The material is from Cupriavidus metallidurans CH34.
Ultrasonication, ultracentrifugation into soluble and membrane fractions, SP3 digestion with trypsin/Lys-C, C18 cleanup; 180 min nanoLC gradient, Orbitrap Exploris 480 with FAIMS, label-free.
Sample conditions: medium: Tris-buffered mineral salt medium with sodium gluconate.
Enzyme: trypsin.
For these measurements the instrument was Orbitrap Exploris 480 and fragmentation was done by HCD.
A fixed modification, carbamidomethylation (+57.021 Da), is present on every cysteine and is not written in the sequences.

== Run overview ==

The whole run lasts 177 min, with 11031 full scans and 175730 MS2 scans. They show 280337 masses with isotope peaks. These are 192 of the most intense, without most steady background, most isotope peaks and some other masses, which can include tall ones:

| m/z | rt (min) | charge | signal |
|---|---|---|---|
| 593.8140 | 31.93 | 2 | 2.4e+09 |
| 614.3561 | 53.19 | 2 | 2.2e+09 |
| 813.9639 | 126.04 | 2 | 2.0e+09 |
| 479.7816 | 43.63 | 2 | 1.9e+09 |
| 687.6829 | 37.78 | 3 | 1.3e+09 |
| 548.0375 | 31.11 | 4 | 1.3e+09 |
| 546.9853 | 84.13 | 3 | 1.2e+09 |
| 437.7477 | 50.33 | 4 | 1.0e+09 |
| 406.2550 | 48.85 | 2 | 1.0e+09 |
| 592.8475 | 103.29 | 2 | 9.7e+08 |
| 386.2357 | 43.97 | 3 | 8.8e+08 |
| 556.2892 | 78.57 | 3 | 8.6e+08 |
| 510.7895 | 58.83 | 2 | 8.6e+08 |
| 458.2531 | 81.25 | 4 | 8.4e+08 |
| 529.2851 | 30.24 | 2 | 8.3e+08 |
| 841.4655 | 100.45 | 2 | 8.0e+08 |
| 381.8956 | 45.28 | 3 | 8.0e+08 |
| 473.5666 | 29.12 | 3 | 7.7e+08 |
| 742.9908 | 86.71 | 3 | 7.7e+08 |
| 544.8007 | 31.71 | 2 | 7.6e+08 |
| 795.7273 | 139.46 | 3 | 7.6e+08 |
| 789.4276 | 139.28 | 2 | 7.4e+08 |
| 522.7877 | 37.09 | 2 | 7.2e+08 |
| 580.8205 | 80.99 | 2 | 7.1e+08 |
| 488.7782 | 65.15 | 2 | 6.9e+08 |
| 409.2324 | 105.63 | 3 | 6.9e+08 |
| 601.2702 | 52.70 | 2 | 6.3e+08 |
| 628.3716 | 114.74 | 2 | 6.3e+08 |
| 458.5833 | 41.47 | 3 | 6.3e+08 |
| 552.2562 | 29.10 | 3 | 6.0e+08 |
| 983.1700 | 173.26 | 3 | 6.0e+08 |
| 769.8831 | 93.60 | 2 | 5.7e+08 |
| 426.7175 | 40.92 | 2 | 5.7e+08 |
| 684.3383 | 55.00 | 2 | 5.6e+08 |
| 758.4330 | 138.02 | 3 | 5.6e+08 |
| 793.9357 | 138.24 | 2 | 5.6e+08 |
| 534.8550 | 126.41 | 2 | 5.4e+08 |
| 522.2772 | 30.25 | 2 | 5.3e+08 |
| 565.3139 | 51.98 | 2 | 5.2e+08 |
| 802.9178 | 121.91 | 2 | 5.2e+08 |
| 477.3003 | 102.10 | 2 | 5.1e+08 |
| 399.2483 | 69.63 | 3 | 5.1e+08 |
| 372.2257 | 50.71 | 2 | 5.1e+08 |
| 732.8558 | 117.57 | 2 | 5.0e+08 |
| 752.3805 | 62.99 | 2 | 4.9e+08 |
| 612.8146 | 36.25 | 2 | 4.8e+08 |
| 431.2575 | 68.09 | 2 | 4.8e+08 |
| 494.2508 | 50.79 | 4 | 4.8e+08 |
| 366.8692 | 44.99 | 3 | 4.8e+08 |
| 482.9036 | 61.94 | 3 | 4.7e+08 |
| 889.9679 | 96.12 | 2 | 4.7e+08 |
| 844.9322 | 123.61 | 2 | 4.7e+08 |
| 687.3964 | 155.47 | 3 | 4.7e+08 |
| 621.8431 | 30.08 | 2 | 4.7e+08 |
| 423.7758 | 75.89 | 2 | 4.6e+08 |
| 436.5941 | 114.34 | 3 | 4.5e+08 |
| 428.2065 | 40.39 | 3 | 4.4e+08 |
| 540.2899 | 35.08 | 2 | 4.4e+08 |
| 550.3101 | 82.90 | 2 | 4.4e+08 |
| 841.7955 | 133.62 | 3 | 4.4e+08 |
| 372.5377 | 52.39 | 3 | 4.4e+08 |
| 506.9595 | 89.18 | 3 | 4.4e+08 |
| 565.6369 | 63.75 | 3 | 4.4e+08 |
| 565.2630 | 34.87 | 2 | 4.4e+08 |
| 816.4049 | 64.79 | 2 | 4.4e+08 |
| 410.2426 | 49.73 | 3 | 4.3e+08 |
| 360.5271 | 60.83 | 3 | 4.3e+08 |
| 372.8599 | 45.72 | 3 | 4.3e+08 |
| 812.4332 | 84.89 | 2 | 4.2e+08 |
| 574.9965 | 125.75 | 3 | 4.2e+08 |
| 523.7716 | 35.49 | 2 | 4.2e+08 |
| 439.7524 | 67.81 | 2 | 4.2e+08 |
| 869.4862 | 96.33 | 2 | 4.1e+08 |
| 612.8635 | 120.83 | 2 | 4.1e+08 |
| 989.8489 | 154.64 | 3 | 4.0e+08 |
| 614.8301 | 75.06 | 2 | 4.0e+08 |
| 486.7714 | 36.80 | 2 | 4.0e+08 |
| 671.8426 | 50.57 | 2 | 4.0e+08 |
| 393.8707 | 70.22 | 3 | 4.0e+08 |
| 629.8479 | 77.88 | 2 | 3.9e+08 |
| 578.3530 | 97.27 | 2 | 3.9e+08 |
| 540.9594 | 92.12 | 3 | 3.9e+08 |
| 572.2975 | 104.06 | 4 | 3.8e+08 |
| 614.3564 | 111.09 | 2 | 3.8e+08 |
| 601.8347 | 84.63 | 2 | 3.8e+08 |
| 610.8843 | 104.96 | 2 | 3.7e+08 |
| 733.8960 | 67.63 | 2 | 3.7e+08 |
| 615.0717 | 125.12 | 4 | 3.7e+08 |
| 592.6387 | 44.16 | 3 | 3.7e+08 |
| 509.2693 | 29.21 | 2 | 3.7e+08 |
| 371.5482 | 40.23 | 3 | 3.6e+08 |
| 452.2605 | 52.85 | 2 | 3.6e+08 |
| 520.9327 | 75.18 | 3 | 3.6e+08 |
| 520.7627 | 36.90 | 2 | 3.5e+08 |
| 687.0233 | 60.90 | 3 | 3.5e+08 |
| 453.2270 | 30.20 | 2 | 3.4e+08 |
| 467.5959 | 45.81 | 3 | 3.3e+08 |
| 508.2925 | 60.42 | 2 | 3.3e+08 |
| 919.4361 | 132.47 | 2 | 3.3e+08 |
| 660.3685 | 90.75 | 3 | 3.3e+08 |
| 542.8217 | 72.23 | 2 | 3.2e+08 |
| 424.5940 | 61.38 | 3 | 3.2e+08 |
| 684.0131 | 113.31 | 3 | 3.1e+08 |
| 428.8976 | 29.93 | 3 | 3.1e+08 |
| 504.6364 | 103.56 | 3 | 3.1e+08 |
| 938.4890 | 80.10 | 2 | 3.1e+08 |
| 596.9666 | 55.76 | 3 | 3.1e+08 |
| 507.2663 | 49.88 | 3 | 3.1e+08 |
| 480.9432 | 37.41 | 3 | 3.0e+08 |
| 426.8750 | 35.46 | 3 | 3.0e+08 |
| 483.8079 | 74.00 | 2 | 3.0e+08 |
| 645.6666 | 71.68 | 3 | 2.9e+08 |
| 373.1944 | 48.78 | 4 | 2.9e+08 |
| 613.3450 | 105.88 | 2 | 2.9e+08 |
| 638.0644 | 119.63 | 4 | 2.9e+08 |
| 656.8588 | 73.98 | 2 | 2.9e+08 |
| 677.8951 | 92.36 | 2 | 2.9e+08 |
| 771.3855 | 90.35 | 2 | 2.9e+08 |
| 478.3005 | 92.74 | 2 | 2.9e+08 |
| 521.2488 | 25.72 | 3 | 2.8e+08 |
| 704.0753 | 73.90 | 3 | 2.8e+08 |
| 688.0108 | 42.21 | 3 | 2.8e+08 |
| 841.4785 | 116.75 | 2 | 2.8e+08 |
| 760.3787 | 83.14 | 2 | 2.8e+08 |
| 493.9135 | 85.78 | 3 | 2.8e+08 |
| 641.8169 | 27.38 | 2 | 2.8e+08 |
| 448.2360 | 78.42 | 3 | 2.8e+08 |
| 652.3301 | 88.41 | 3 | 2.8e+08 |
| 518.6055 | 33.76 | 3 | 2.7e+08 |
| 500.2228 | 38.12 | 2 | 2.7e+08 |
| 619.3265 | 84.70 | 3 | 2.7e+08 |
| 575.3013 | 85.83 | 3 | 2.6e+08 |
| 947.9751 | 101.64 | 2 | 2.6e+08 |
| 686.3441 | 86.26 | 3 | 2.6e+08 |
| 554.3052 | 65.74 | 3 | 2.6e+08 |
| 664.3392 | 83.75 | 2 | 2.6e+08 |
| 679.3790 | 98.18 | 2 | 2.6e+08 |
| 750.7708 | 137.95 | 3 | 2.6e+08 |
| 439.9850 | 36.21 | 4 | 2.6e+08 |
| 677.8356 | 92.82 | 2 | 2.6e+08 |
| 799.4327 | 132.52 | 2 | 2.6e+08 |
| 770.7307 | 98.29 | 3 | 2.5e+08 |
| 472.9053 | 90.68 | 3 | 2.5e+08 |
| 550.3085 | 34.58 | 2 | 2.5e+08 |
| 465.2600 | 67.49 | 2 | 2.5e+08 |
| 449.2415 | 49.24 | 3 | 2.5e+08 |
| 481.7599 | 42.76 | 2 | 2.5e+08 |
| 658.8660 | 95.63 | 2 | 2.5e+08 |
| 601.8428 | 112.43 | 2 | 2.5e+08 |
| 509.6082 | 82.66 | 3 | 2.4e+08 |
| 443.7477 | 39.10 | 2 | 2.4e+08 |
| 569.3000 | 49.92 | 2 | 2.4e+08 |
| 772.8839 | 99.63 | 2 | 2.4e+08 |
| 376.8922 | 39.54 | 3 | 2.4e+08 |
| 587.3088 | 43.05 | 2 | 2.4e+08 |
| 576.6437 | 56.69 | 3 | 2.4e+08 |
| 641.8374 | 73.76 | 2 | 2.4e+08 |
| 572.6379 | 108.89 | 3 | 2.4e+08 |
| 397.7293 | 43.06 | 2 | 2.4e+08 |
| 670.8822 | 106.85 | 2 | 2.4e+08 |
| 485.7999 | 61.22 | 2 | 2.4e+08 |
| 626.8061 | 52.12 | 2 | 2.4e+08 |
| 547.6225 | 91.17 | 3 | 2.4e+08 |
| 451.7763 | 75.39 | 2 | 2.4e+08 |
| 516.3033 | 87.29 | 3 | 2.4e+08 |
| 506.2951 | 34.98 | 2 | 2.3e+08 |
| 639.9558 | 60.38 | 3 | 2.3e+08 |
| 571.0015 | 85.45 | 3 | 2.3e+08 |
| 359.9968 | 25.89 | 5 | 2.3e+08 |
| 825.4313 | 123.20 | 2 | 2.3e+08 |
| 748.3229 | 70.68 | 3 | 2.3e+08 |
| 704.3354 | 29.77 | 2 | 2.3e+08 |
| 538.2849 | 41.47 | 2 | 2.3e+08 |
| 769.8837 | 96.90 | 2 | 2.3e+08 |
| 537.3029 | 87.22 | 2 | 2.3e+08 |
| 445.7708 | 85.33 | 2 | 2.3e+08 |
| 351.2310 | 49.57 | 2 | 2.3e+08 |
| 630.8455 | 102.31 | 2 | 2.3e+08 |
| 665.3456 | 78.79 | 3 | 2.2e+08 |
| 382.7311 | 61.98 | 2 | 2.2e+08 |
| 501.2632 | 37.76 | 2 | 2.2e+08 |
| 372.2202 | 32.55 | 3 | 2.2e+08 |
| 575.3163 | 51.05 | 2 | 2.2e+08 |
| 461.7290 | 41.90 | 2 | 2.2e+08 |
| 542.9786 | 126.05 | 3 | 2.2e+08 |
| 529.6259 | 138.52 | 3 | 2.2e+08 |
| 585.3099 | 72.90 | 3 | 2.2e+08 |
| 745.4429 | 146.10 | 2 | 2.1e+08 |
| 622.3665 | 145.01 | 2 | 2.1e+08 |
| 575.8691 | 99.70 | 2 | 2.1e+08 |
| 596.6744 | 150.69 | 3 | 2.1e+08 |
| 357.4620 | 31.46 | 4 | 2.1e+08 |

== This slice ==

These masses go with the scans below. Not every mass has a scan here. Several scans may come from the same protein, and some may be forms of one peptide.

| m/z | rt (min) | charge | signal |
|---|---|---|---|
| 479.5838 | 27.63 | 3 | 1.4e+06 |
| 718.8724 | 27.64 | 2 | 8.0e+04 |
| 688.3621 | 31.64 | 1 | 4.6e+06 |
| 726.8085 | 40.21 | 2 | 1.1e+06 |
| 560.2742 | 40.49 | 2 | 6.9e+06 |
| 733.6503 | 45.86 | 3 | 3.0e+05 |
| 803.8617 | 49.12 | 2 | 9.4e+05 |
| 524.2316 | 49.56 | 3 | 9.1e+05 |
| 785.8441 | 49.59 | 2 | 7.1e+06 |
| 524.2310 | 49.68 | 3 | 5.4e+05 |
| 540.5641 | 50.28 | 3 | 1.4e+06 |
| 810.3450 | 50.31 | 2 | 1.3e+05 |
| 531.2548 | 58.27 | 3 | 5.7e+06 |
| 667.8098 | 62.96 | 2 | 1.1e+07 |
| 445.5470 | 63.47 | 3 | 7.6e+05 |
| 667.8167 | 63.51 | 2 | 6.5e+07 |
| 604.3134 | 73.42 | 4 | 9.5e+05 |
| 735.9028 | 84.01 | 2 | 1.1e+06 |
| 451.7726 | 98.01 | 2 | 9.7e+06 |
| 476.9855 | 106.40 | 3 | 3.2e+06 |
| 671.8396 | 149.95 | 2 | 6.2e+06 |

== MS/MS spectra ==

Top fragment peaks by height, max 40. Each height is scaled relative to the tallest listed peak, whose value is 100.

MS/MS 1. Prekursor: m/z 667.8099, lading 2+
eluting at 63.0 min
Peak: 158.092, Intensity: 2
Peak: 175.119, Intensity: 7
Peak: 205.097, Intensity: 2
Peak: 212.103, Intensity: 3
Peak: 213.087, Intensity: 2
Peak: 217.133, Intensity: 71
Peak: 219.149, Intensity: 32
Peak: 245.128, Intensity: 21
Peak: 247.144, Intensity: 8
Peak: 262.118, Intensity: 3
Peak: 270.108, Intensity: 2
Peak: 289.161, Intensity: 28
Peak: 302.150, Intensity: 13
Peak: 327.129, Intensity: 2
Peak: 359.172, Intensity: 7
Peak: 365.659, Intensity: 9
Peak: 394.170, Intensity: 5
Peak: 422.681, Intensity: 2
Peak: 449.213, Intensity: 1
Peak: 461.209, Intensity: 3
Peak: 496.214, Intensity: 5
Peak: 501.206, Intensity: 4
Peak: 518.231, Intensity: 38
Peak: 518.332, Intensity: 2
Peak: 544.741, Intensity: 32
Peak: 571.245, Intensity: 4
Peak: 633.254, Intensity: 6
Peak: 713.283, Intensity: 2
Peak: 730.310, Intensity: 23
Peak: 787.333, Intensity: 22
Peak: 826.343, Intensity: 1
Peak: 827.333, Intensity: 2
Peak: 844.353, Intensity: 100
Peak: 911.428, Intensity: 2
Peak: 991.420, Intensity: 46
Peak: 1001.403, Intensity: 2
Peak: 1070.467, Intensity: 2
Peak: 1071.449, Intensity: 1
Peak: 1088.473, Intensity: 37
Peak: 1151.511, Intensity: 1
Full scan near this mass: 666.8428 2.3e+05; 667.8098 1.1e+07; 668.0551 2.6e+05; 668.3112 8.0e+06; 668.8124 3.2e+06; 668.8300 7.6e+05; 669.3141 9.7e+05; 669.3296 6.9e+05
Putative IDs:
1. FVPFGGPDGGDGGR [very high, 99%]
Peak assignments: y10 at 844.353, int(PF-CO) at 217.133, y11 at 991.420, y6 at 518.231, y12 at 1088.473, a2 at 219.149, y12²⁺ at 544.741, y3 at 289.161, y8 at 730.310, y9 at 787.333, int(PF) at 245.128, int(PFG) at 302.150, y8²⁺ at 365.659, b2 at 247.144, int(PFGG) at 359.172, y1 at 175.119, y7 at 633.254, y11²⁺ at 496.214, y9²⁺ at 394.170, y6-NH3 at 501.206, y5 at 461.209, int(FGG) at 262.118, int(GGP) at 212.103, y10-NH3 at 827.333, y1-NH3 at 158.092, int(FG) at 205.097, y10²⁺ at 422.681, y8-NH3 at 713.283, int(PD) at 213.087, y12-H2O at 1070.467, int(GGPD) at 327.129, int(GPD) at 270.108, y10-H2O at 826.343, y12-NH3 at 1071.449

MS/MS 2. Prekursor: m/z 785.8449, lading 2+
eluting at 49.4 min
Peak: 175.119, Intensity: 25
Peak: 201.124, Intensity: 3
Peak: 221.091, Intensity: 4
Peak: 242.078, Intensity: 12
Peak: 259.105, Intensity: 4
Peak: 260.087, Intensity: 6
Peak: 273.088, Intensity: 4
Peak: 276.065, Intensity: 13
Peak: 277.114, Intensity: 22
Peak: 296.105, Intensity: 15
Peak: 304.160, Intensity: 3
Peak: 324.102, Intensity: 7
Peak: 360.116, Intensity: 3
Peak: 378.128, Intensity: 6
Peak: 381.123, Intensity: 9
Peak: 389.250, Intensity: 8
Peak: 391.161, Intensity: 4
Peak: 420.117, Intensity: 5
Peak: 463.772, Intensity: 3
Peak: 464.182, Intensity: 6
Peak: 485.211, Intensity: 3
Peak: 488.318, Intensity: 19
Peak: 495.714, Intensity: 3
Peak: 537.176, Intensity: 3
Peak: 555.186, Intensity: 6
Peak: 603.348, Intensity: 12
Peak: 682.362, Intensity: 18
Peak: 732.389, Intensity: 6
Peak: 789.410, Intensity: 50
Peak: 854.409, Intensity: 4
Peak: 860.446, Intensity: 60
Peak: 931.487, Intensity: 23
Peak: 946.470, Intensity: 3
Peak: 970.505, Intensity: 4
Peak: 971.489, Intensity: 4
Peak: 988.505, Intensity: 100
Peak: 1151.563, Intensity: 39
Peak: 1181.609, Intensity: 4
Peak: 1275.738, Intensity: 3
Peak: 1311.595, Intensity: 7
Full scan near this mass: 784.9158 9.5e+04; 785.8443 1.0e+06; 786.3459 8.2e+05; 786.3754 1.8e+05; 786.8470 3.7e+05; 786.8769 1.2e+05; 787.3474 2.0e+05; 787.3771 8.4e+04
Putative IDs:
1. GSDCYGAAGEDVTLR [very high, 99%]
Peak assignments: y10 at 988.505, y8 at 860.446, y7 at 789.410, y11 at 1151.563, y1 at 175.119, y9 at 931.487, y4 at 488.318, int(CY-CO) at 296.105, int(DC) at 276.065, b3-H2O at 242.078, y5 at 603.348, int(CYG) at 381.123, y3 at 389.250, int(CY) at 324.102, y12 at 1311.595, b3 at 260.087, y6 at 732.389, b4 at 420.117, int(YG) at 221.091, int(VT) at 201.124

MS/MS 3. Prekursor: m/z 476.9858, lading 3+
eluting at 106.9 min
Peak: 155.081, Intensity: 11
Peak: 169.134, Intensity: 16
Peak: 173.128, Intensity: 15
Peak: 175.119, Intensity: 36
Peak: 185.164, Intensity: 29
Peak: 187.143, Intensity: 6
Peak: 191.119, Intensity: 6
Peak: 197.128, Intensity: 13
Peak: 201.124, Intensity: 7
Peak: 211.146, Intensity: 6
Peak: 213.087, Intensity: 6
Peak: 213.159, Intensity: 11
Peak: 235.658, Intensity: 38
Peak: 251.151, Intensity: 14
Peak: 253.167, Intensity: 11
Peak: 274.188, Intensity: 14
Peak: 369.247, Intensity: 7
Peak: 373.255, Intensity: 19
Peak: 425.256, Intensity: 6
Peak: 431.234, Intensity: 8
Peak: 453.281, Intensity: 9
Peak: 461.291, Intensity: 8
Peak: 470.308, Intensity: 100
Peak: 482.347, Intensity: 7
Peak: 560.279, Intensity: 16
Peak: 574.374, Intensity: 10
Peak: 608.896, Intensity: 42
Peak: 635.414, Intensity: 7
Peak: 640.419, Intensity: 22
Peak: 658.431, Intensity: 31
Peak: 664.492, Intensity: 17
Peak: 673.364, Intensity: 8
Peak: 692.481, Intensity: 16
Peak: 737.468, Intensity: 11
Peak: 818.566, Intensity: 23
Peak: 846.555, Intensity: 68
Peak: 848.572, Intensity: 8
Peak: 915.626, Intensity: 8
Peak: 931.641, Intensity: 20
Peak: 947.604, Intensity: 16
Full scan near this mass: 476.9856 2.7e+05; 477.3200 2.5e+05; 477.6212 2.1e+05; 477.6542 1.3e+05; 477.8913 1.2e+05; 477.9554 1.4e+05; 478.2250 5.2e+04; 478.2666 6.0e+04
Putative IDs:
1. IVLRPLPGLPVVR [very high, 99%]
Peak assignments: y4 at 470.308, b8 at 846.555, y11²⁺ at 608.896, y4²⁺ at 235.658, y1 at 175.119, y12²⁺ at 658.431, a2 at 185.164, a8 at 818.566, y6 at 640.419, y3 at 373.255, int(PV-CO) at 169.134, b6 at 692.481, y9 at 947.604, y2 at 274.188, int(PV) at 197.128, b2 at 213.159, int(PG) at 155.081, y7 at 737.468, y4-NH3 at 453.281, b4 at 482.347, int(PL) at 211.146
Probably mixed in: HLPLLLALEQQR/3 at m/z 477.62, with b2 at 251.151, y3 at 431.234, y4 at 560.279, b5 at 574.374, y5 at 673.364

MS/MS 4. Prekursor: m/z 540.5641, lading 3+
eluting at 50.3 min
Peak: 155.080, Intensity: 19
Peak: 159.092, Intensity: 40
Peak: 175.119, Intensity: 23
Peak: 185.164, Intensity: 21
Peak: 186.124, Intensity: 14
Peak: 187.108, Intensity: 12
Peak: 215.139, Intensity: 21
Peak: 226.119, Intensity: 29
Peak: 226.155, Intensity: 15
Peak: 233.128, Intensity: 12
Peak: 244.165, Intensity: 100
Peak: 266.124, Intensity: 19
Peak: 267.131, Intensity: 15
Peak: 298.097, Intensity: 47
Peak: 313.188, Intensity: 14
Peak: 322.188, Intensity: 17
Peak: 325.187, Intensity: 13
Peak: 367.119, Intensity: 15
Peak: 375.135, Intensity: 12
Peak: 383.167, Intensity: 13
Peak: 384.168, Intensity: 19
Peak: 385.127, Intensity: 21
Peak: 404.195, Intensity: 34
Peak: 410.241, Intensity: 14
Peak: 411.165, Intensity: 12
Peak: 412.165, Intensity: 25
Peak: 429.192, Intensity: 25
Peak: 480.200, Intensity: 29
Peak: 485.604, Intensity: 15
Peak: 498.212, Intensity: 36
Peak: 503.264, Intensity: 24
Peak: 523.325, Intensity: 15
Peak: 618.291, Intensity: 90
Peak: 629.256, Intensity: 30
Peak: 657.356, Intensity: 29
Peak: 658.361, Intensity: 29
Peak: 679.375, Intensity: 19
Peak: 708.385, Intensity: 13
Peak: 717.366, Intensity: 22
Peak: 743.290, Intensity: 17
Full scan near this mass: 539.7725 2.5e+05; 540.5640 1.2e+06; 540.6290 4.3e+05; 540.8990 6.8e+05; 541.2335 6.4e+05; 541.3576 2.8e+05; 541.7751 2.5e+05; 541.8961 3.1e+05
Putative IDs:
1. CHSIMNCVDVCPK [very high, 99%]
Peak assignments: y2 at 244.165, y5 at 618.291, b2 at 298.097, b4 at 498.212, y3 at 404.195, b5 at 629.256, b4-H2O at 480.200, y4 at 503.264, b3 at 385.127, b6 at 743.290, y2-H2O at 226.155, b3-H2O at 367.119, int(CVD) at 375.135

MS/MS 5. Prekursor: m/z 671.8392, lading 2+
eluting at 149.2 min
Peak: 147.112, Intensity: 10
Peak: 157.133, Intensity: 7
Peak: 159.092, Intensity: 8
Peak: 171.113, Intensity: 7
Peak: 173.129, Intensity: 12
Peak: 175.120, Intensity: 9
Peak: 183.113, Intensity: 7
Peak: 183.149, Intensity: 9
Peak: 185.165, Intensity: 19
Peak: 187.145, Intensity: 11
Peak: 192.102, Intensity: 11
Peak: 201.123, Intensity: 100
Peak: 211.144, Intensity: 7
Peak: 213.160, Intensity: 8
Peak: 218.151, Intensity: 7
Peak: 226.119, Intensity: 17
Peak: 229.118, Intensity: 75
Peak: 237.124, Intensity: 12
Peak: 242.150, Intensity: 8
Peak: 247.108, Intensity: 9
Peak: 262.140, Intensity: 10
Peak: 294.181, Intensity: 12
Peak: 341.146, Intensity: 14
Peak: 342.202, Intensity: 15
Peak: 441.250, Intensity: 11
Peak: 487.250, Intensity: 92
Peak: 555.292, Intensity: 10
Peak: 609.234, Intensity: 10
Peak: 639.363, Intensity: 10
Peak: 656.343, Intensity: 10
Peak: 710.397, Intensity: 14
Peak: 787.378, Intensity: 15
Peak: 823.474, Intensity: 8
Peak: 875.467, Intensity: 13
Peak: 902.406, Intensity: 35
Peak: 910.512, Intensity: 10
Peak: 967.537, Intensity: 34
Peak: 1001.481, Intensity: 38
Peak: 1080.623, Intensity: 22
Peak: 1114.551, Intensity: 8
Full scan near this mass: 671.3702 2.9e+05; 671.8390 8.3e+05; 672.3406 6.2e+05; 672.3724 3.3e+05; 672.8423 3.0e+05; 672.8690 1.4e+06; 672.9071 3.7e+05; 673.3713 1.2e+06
Putative IDs:
1. DLIVDMTNFFK [very high, 99%]
Peak assignments: a2 at 201.123, b2 at 229.118, y8 at 1001.481, y7 at 902.406, int(IV-CO) at 185.165, b3 at 342.202, y6 at 787.378, y2 at 294.181, y3 at 441.250, y4 at 555.292, y1 at 147.112, y5 at 656.343, y9 at 1114.551, int(IV) at 213.160

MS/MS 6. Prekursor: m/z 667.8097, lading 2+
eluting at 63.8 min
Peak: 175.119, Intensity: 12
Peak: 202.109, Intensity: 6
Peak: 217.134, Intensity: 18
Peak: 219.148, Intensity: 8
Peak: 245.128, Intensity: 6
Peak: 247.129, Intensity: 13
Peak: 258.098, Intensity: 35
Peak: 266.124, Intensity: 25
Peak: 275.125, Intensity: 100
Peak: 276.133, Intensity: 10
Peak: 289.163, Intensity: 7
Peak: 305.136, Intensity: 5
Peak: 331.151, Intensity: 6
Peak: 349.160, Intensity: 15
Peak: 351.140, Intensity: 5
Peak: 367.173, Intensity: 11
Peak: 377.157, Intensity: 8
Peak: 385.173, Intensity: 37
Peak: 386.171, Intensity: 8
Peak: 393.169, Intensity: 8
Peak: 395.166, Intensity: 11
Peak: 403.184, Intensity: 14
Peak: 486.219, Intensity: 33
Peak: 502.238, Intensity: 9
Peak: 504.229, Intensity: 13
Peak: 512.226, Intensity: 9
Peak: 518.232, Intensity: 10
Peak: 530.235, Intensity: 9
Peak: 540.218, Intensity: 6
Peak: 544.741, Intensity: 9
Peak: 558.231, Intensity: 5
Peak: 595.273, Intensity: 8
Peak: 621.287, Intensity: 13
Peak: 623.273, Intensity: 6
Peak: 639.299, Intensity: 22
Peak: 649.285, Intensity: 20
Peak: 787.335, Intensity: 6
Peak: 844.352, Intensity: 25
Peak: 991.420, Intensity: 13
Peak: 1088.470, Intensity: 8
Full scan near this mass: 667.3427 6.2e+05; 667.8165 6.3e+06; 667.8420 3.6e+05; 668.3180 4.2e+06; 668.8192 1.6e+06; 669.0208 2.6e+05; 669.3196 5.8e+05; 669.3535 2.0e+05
Same precursor as scan 1. Recurring here: scan 1's y1, y3, y6, y9, y10, y11, y12 and y12²⁺.
Putative IDs:
1. FVPFGGPDGGDGGR [very high, 99%]
Peak assignments: y10 at 844.352, y11 at 991.420, y1 at 175.119, y6 at 518.232, y12²⁺ at 544.741, y12 at 1088.470, a2 at 219.148, y3 at 289.163, y9 at 787.335

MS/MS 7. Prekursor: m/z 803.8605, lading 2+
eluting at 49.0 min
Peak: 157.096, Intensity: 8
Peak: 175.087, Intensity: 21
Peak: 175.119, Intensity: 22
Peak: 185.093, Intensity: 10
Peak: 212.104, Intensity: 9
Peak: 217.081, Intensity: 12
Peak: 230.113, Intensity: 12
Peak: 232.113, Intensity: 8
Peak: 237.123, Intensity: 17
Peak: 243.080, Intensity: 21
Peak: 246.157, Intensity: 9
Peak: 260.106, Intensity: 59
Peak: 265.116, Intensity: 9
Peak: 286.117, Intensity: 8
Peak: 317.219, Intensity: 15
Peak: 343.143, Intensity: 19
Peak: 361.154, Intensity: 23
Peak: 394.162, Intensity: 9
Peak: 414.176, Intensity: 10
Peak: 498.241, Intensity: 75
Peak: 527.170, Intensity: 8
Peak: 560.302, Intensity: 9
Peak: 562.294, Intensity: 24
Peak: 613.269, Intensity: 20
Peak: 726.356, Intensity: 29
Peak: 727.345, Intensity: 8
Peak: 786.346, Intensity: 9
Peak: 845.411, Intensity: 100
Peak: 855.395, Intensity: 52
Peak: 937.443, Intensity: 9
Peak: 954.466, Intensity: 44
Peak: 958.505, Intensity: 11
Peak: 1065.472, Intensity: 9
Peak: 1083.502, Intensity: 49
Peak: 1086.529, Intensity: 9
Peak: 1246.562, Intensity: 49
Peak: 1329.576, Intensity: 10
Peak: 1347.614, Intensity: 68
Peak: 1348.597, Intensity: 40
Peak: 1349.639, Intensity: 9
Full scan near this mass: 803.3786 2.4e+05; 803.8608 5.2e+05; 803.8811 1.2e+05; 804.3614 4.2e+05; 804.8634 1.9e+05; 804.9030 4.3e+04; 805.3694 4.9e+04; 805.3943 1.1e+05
Putative IDs:
1. MQTYEVELDGHER [very high, 99%]
Peak assignments: y4 at 498.241, y11 at 1347.614, b2 at 260.106, y7 at 855.395, y9 at 1083.502, y10 at 1246.562, y8 at 954.466, y6 at 726.356, b3 at 361.154, y1 at 175.119, b2-NH3 at 243.080, y5 at 613.269, b3-H2O at 343.143, int(TY-CO) at 237.123, int(QT) at 230.113, int(TYE) at 394.162, int(QT-H2O) at 212.104, int(TY) at 265.116, y8-NH3 at 937.443, a2 at 232.113

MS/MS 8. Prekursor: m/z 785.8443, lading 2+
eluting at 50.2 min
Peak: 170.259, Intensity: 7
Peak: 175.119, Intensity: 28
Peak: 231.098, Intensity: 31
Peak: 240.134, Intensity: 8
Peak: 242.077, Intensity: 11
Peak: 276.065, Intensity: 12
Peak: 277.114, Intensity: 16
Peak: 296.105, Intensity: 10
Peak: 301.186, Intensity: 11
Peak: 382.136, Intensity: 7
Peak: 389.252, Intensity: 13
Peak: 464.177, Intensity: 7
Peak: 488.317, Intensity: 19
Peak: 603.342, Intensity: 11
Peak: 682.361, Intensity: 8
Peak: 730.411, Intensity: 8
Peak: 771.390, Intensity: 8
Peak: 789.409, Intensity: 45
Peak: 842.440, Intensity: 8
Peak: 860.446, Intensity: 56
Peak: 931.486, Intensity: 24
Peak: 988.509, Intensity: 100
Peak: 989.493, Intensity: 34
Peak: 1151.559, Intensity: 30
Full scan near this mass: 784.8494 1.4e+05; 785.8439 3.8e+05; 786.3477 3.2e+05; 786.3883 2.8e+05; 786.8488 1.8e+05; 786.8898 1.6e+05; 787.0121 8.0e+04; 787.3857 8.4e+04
The same precursor as scan 2. Shared peaks include scan 2's y3, y4, y5, y7, y8, y9, y10 and y11.
Putative IDs:
1. GSDCYGAAGEDVTLR [very high, 99%]
Peak assignments: y10 at 988.509, y8 at 860.446, y7 at 789.409, y11 at 1151.559, y1 at 175.119, y9 at 931.486, y4 at 488.317, y3 at 389.252, int(DC) at 276.065, y5 at 603.342, b3-H2O at 242.077, y7-H2O at 771.390, y8-H2O at 842.440

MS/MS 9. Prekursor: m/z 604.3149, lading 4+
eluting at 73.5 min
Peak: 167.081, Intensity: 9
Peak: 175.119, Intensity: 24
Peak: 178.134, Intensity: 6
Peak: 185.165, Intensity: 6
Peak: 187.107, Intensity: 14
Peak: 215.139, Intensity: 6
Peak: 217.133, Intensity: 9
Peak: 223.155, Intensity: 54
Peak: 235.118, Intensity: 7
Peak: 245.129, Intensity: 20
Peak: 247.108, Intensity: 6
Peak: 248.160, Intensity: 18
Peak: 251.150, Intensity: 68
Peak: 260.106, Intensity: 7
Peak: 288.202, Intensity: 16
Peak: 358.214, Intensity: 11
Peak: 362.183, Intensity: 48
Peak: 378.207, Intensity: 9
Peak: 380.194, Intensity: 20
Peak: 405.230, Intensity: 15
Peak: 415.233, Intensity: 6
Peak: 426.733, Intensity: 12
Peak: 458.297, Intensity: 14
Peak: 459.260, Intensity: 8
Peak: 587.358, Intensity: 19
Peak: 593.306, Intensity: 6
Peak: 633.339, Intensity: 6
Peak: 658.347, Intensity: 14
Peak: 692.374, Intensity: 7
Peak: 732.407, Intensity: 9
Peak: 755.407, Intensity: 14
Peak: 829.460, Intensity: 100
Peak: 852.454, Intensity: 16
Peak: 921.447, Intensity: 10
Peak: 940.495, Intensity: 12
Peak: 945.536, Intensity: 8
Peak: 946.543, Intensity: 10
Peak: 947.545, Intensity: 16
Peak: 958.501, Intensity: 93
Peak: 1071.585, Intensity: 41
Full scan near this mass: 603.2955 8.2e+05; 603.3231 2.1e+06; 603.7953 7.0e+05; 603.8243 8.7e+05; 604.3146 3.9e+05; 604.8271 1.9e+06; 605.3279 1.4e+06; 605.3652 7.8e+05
Putative IDs:
1. QYNSIKPFLINDEPPPEKER [low, 60%]
Peak assignments: y1 at 175.119, y7 at 852.454, y6 at 755.407, y5 at 658.347, y7²⁺ at 426.733, y6²⁺ at 378.207, y3-NH3 at 415.233

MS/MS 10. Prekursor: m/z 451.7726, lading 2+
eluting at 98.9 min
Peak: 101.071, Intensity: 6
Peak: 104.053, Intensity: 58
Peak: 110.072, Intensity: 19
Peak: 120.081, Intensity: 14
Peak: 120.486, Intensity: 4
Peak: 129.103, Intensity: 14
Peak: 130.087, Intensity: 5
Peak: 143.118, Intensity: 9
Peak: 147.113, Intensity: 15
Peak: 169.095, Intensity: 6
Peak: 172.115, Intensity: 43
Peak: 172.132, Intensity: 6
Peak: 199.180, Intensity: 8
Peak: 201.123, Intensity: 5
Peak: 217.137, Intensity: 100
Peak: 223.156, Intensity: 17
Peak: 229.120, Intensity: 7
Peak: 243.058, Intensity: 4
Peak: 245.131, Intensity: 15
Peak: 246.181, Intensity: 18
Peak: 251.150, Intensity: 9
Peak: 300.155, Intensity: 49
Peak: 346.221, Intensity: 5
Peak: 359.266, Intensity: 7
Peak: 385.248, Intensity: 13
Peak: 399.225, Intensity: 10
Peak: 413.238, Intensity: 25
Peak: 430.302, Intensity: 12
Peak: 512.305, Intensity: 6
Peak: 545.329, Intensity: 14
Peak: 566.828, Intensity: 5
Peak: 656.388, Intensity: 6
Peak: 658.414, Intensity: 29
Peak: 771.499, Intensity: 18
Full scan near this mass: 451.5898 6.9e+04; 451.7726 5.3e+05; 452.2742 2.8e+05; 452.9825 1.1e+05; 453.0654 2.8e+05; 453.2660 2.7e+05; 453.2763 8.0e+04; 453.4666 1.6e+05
Putative IDs:
1. MLLDALVK [very high, 99%]
Peak assignments: a2 at 217.137, imm(M) at 104.053, int(LDA) at 300.155, y6 at 658.414, int(LLDA) at 413.238, y2 at 246.181, y7 at 771.499, b2 at 245.131, y1 at 147.113, y5 at 545.329, y1-H2O at 129.103, y4 at 430.302, int(DALV) at 399.225, y3 at 359.266, int(LD) at 229.120, int(LD-CO) at 201.123, y1-NH3 at 130.087

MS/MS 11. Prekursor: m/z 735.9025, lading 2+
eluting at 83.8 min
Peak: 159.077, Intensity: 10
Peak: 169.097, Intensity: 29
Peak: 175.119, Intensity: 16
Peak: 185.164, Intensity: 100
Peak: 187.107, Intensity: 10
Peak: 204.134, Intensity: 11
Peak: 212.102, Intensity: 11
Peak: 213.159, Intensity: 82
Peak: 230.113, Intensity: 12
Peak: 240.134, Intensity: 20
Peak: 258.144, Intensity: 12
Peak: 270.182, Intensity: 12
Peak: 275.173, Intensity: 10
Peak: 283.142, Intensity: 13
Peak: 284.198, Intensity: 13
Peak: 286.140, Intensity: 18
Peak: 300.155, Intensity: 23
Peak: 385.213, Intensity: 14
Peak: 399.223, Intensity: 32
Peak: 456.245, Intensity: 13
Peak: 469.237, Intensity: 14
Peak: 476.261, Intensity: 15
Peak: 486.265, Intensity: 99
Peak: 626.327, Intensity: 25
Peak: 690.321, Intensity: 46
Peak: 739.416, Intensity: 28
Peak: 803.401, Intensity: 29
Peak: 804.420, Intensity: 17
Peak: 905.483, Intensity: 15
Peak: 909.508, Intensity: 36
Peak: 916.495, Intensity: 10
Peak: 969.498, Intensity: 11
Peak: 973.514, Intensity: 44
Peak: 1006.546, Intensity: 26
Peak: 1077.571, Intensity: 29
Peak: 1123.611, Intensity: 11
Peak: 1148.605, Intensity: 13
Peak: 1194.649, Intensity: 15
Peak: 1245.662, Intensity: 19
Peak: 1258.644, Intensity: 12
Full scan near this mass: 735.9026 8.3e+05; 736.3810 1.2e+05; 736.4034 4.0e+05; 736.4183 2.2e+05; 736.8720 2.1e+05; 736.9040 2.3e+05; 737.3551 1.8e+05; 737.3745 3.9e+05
Putative IDs:
1. VLADVGLLGM[Oxidation]PNAGK [very high, 99%]
Peak assignments: a2 at 185.164, y5 at 486.265, b2 at 213.159, y7 at 690.321, y10 at 973.514, y10-CH4SO at 909.508, b4 at 399.223, y8 at 803.401, y7-CH4SO at 626.327, int(LAD) at 300.155, int(ADV) at 286.140, y13-CH4SO at 1194.649, y5-NH3 at 469.237, int(PNA) at 283.142, b3 at 284.198, int(VGL) at 270.182, y13 at 1258.644, y3-NH3 at 258.144, int(PN) at 212.102, y2 at 204.134, y12-CH4SO at 1123.611, y3 at 275.173, y9 at 916.495, y2-NH3 at 187.107

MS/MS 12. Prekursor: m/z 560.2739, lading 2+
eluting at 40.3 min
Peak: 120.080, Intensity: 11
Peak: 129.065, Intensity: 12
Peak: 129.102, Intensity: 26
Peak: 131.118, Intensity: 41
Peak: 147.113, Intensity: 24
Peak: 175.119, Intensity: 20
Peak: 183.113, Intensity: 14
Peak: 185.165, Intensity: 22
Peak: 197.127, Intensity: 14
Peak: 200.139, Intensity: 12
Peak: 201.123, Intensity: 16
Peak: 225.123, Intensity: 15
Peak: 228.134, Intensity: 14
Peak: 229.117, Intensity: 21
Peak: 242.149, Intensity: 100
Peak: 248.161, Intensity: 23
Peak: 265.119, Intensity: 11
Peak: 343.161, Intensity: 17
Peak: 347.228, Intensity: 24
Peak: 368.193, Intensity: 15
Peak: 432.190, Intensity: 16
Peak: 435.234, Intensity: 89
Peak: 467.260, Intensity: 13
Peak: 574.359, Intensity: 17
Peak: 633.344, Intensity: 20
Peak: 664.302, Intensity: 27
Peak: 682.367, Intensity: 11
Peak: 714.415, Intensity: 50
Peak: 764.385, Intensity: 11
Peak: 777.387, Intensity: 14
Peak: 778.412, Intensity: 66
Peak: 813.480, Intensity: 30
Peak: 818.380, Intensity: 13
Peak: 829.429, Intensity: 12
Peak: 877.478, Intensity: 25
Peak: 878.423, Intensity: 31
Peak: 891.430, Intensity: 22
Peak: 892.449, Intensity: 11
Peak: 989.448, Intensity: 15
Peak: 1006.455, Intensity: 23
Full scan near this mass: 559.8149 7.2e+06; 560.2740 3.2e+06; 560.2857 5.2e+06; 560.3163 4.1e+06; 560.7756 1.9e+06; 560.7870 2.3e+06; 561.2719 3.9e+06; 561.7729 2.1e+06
Putative IDs:
1. LDNLNDPYR [very high, 99%]
Peak assignments: y3 at 435.234, y5 at 664.302, y8 at 1006.455, y7 at 891.430, b2 at 229.117, y1 at 175.119, b3 at 343.161, a2 at 201.123, y6 at 777.387
Probably mixed in: GAIVGM[Oxidation]GAVVTK/2 at m/z 559.82, with b2 at 129.065, y1 at 147.113, b3 at 242.149, y2 at 248.161, y3 at 347.228, y6 at 574.359, y8 at 778.412, y9 at 877.478

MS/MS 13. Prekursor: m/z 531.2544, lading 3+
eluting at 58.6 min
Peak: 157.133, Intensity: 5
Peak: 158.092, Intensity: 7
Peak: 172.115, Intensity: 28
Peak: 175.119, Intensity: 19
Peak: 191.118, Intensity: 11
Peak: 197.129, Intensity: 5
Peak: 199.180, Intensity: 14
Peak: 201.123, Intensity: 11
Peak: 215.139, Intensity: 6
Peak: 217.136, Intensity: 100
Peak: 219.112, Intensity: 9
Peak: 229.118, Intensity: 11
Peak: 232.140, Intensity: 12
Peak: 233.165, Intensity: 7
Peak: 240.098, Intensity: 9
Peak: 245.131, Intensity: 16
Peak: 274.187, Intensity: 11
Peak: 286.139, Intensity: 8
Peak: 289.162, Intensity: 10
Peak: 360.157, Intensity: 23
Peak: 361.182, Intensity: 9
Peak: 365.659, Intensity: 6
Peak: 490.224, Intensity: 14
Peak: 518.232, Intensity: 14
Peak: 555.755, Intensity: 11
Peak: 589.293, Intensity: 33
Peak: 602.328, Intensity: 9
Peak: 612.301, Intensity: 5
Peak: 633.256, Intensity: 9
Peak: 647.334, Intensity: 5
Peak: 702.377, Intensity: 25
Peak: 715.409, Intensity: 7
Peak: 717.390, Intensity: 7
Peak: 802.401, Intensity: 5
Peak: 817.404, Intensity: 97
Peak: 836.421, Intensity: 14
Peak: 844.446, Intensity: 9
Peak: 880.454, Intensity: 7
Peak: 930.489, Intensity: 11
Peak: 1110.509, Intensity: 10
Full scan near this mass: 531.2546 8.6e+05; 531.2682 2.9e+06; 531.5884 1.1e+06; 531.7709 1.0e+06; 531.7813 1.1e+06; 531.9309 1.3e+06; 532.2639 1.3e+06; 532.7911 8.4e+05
Relative to scan 1, this peptide measures about 257.14 Da heavier. The peaks in common include that scan's y1, y3, y6, y7 and y8²⁺.
Putative IDs:
1. EKFVPFGGPDGGDGGR [high, 90%]
Peak assignments: y1 at 175.119, y6 at 518.232, y2 at 232.140, y3 at 289.162, y7 at 633.256, y1-NH3 at 158.092, y8²⁺ at 365.659
Probably mixed in: MIDIVEEGR/2 at m/z 531.27, with b2 at 245.131, b3 at 360.157, y3 at 361.182, y4 at 490.224, y5 at 589.293, y6 at 702.377, y7 at 817.404, y8 at 930.489

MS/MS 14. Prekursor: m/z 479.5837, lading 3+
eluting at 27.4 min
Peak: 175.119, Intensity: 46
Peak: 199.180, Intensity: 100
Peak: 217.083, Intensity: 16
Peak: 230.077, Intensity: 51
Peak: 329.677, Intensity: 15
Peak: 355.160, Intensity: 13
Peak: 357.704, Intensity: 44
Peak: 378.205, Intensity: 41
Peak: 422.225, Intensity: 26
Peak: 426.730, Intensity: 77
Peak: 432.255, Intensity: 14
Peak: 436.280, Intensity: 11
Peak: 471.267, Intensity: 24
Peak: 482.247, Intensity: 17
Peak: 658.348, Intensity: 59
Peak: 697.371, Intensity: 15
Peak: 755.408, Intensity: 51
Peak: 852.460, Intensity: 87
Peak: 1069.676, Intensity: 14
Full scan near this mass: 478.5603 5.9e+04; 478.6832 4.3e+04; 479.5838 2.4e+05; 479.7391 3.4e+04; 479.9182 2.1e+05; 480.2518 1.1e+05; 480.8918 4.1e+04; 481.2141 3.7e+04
Putative IDs:
1. LINDEPPPEKER [high, 90%]
Peak assignments: a2 at 199.180, y7 at 852.460, y7²⁺ at 426.730, y5 at 658.348, y6 at 755.408, int(ND) at 230.077, y1 at 175.119, y6²⁺ at 378.205, y8-H2O²⁺ at 482.247, y5²⁺ at 329.677, y3 at 432.255

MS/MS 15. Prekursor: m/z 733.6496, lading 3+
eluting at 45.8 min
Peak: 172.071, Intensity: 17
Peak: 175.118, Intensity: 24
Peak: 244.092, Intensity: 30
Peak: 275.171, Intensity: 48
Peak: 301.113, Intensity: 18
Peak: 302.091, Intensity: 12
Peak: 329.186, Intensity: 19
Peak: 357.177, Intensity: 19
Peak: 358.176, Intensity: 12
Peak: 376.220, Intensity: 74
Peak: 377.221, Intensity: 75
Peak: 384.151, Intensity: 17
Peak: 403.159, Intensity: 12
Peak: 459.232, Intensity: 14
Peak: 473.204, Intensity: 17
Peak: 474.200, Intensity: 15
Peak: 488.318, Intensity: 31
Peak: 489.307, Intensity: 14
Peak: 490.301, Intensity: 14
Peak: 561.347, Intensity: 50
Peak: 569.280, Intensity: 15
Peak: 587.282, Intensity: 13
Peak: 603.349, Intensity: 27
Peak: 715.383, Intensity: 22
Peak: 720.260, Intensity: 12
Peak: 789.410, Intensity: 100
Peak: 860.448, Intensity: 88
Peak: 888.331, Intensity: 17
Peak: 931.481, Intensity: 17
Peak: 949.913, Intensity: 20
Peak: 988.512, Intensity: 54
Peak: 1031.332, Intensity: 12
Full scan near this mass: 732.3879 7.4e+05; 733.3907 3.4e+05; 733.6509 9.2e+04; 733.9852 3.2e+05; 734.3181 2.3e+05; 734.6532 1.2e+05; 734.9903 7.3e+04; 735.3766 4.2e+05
Against scan 2, this peptide measures about 628.25 Da heavier. Shared peaks include scan 2's y1, y4, y5, y7, y8, y9 and y10. Moved by the same mass: scan 2's b3 to 888.331 (b9 here).
Putative IDs:
1. NGEN[Deamidated]GRGSDCYGAAGEDVTLR [high, 90%]
Peak assignments: y7 at 789.410, y8 at 860.448, y10 at 988.512, y4 at 488.318, y5 at 603.349, y1 at 175.118, y18²⁺ at 949.913, b3 at 301.113, y9 at 931.481, b9 at 888.331, b2 at 172.071, b10-NH3 at 1031.332

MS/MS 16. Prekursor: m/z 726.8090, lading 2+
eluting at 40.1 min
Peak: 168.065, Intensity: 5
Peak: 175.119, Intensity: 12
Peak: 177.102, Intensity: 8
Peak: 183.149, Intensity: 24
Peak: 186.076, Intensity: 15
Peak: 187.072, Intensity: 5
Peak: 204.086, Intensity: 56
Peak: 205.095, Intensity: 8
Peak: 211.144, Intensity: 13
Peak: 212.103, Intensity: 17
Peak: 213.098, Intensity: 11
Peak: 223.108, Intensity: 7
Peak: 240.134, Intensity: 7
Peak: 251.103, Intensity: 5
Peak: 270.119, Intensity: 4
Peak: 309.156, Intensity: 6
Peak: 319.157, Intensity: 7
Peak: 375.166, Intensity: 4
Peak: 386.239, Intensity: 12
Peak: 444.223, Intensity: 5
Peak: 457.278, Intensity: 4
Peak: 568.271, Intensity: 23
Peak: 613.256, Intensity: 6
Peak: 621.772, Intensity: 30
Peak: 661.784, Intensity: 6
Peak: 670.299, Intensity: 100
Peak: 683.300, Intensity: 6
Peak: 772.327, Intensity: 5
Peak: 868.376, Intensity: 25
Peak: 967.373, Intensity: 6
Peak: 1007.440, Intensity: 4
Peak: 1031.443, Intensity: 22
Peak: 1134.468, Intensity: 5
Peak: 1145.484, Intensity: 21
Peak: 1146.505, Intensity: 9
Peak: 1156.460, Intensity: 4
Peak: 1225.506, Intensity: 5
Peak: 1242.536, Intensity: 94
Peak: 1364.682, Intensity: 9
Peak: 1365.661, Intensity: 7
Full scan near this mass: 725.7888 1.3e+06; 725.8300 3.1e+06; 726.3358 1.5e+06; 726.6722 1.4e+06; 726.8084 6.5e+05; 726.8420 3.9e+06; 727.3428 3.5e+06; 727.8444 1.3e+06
Putative IDs: unidentified

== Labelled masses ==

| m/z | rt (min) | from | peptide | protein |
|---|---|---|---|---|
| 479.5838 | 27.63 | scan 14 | LINDEPPPEKER | sdhB |
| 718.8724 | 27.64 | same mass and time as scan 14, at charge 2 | LINDEPPPEKER | sdhB |
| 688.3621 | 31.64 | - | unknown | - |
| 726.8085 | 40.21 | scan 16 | unknown | - |
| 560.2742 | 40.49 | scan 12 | LDNLNDPYR | sdhB |
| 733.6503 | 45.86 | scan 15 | NGEN[Deamidated]GRGSDCYGAAGEDVTLR | obg |
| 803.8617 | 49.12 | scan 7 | MQTYEVELDGHER | sdhB |
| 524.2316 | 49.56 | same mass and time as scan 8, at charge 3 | GSDCYGAAGEDVTLR | obg |
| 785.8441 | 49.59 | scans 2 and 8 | GSDCYGAAGEDVTLR | obg |
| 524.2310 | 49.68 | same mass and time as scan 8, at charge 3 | GSDCYGAAGEDVTLR | obg |
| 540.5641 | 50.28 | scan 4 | CHSIMNCVDVCPK | sdhB |
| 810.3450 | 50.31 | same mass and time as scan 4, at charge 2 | CHSIMNCVDVCPK | sdhB |
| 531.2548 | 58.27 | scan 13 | EKFVPFGGPDGGDGGR | obg |
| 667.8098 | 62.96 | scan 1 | FVPFGGPDGGDGGR | obg |
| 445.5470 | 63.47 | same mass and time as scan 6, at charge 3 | FVPFGGPDGGDGGR | obg |
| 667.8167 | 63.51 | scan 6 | FVPFGGPDGGDGGR | obg |
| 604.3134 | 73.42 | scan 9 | QYNSIKPFLINDEPPPEKER (uncertain) | sdhB, if the peptide is right |
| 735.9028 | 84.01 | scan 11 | VLADVGLLGM[Oxidation]PNAGK | obg |
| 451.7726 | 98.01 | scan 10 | MLLDALVK | sdhB |
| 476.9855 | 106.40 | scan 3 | IVLRPLPGLPVVR | sdhB |
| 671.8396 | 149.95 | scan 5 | DLIVDMTNFFK | sdhB |

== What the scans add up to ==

- Scans 1, 2, 6, 8, 11, 13 and 15: 5 peptides of GTPase Obg (obg, Q1LIQ0). These scans cover residues 26-41, 69-89 and 158-172 of its 365 residues.
- Scans 3, 4, 5, 7, 10, 12 and 14: 7 peptides of Succinate dehydrogenase iron-sulfur subunit (sdhB, Q1LKG6). These scans cover residues 20-40, 85-108, 117-128, 189-197 and 201-213 of its 233 residues. Scan 9 may belong here too.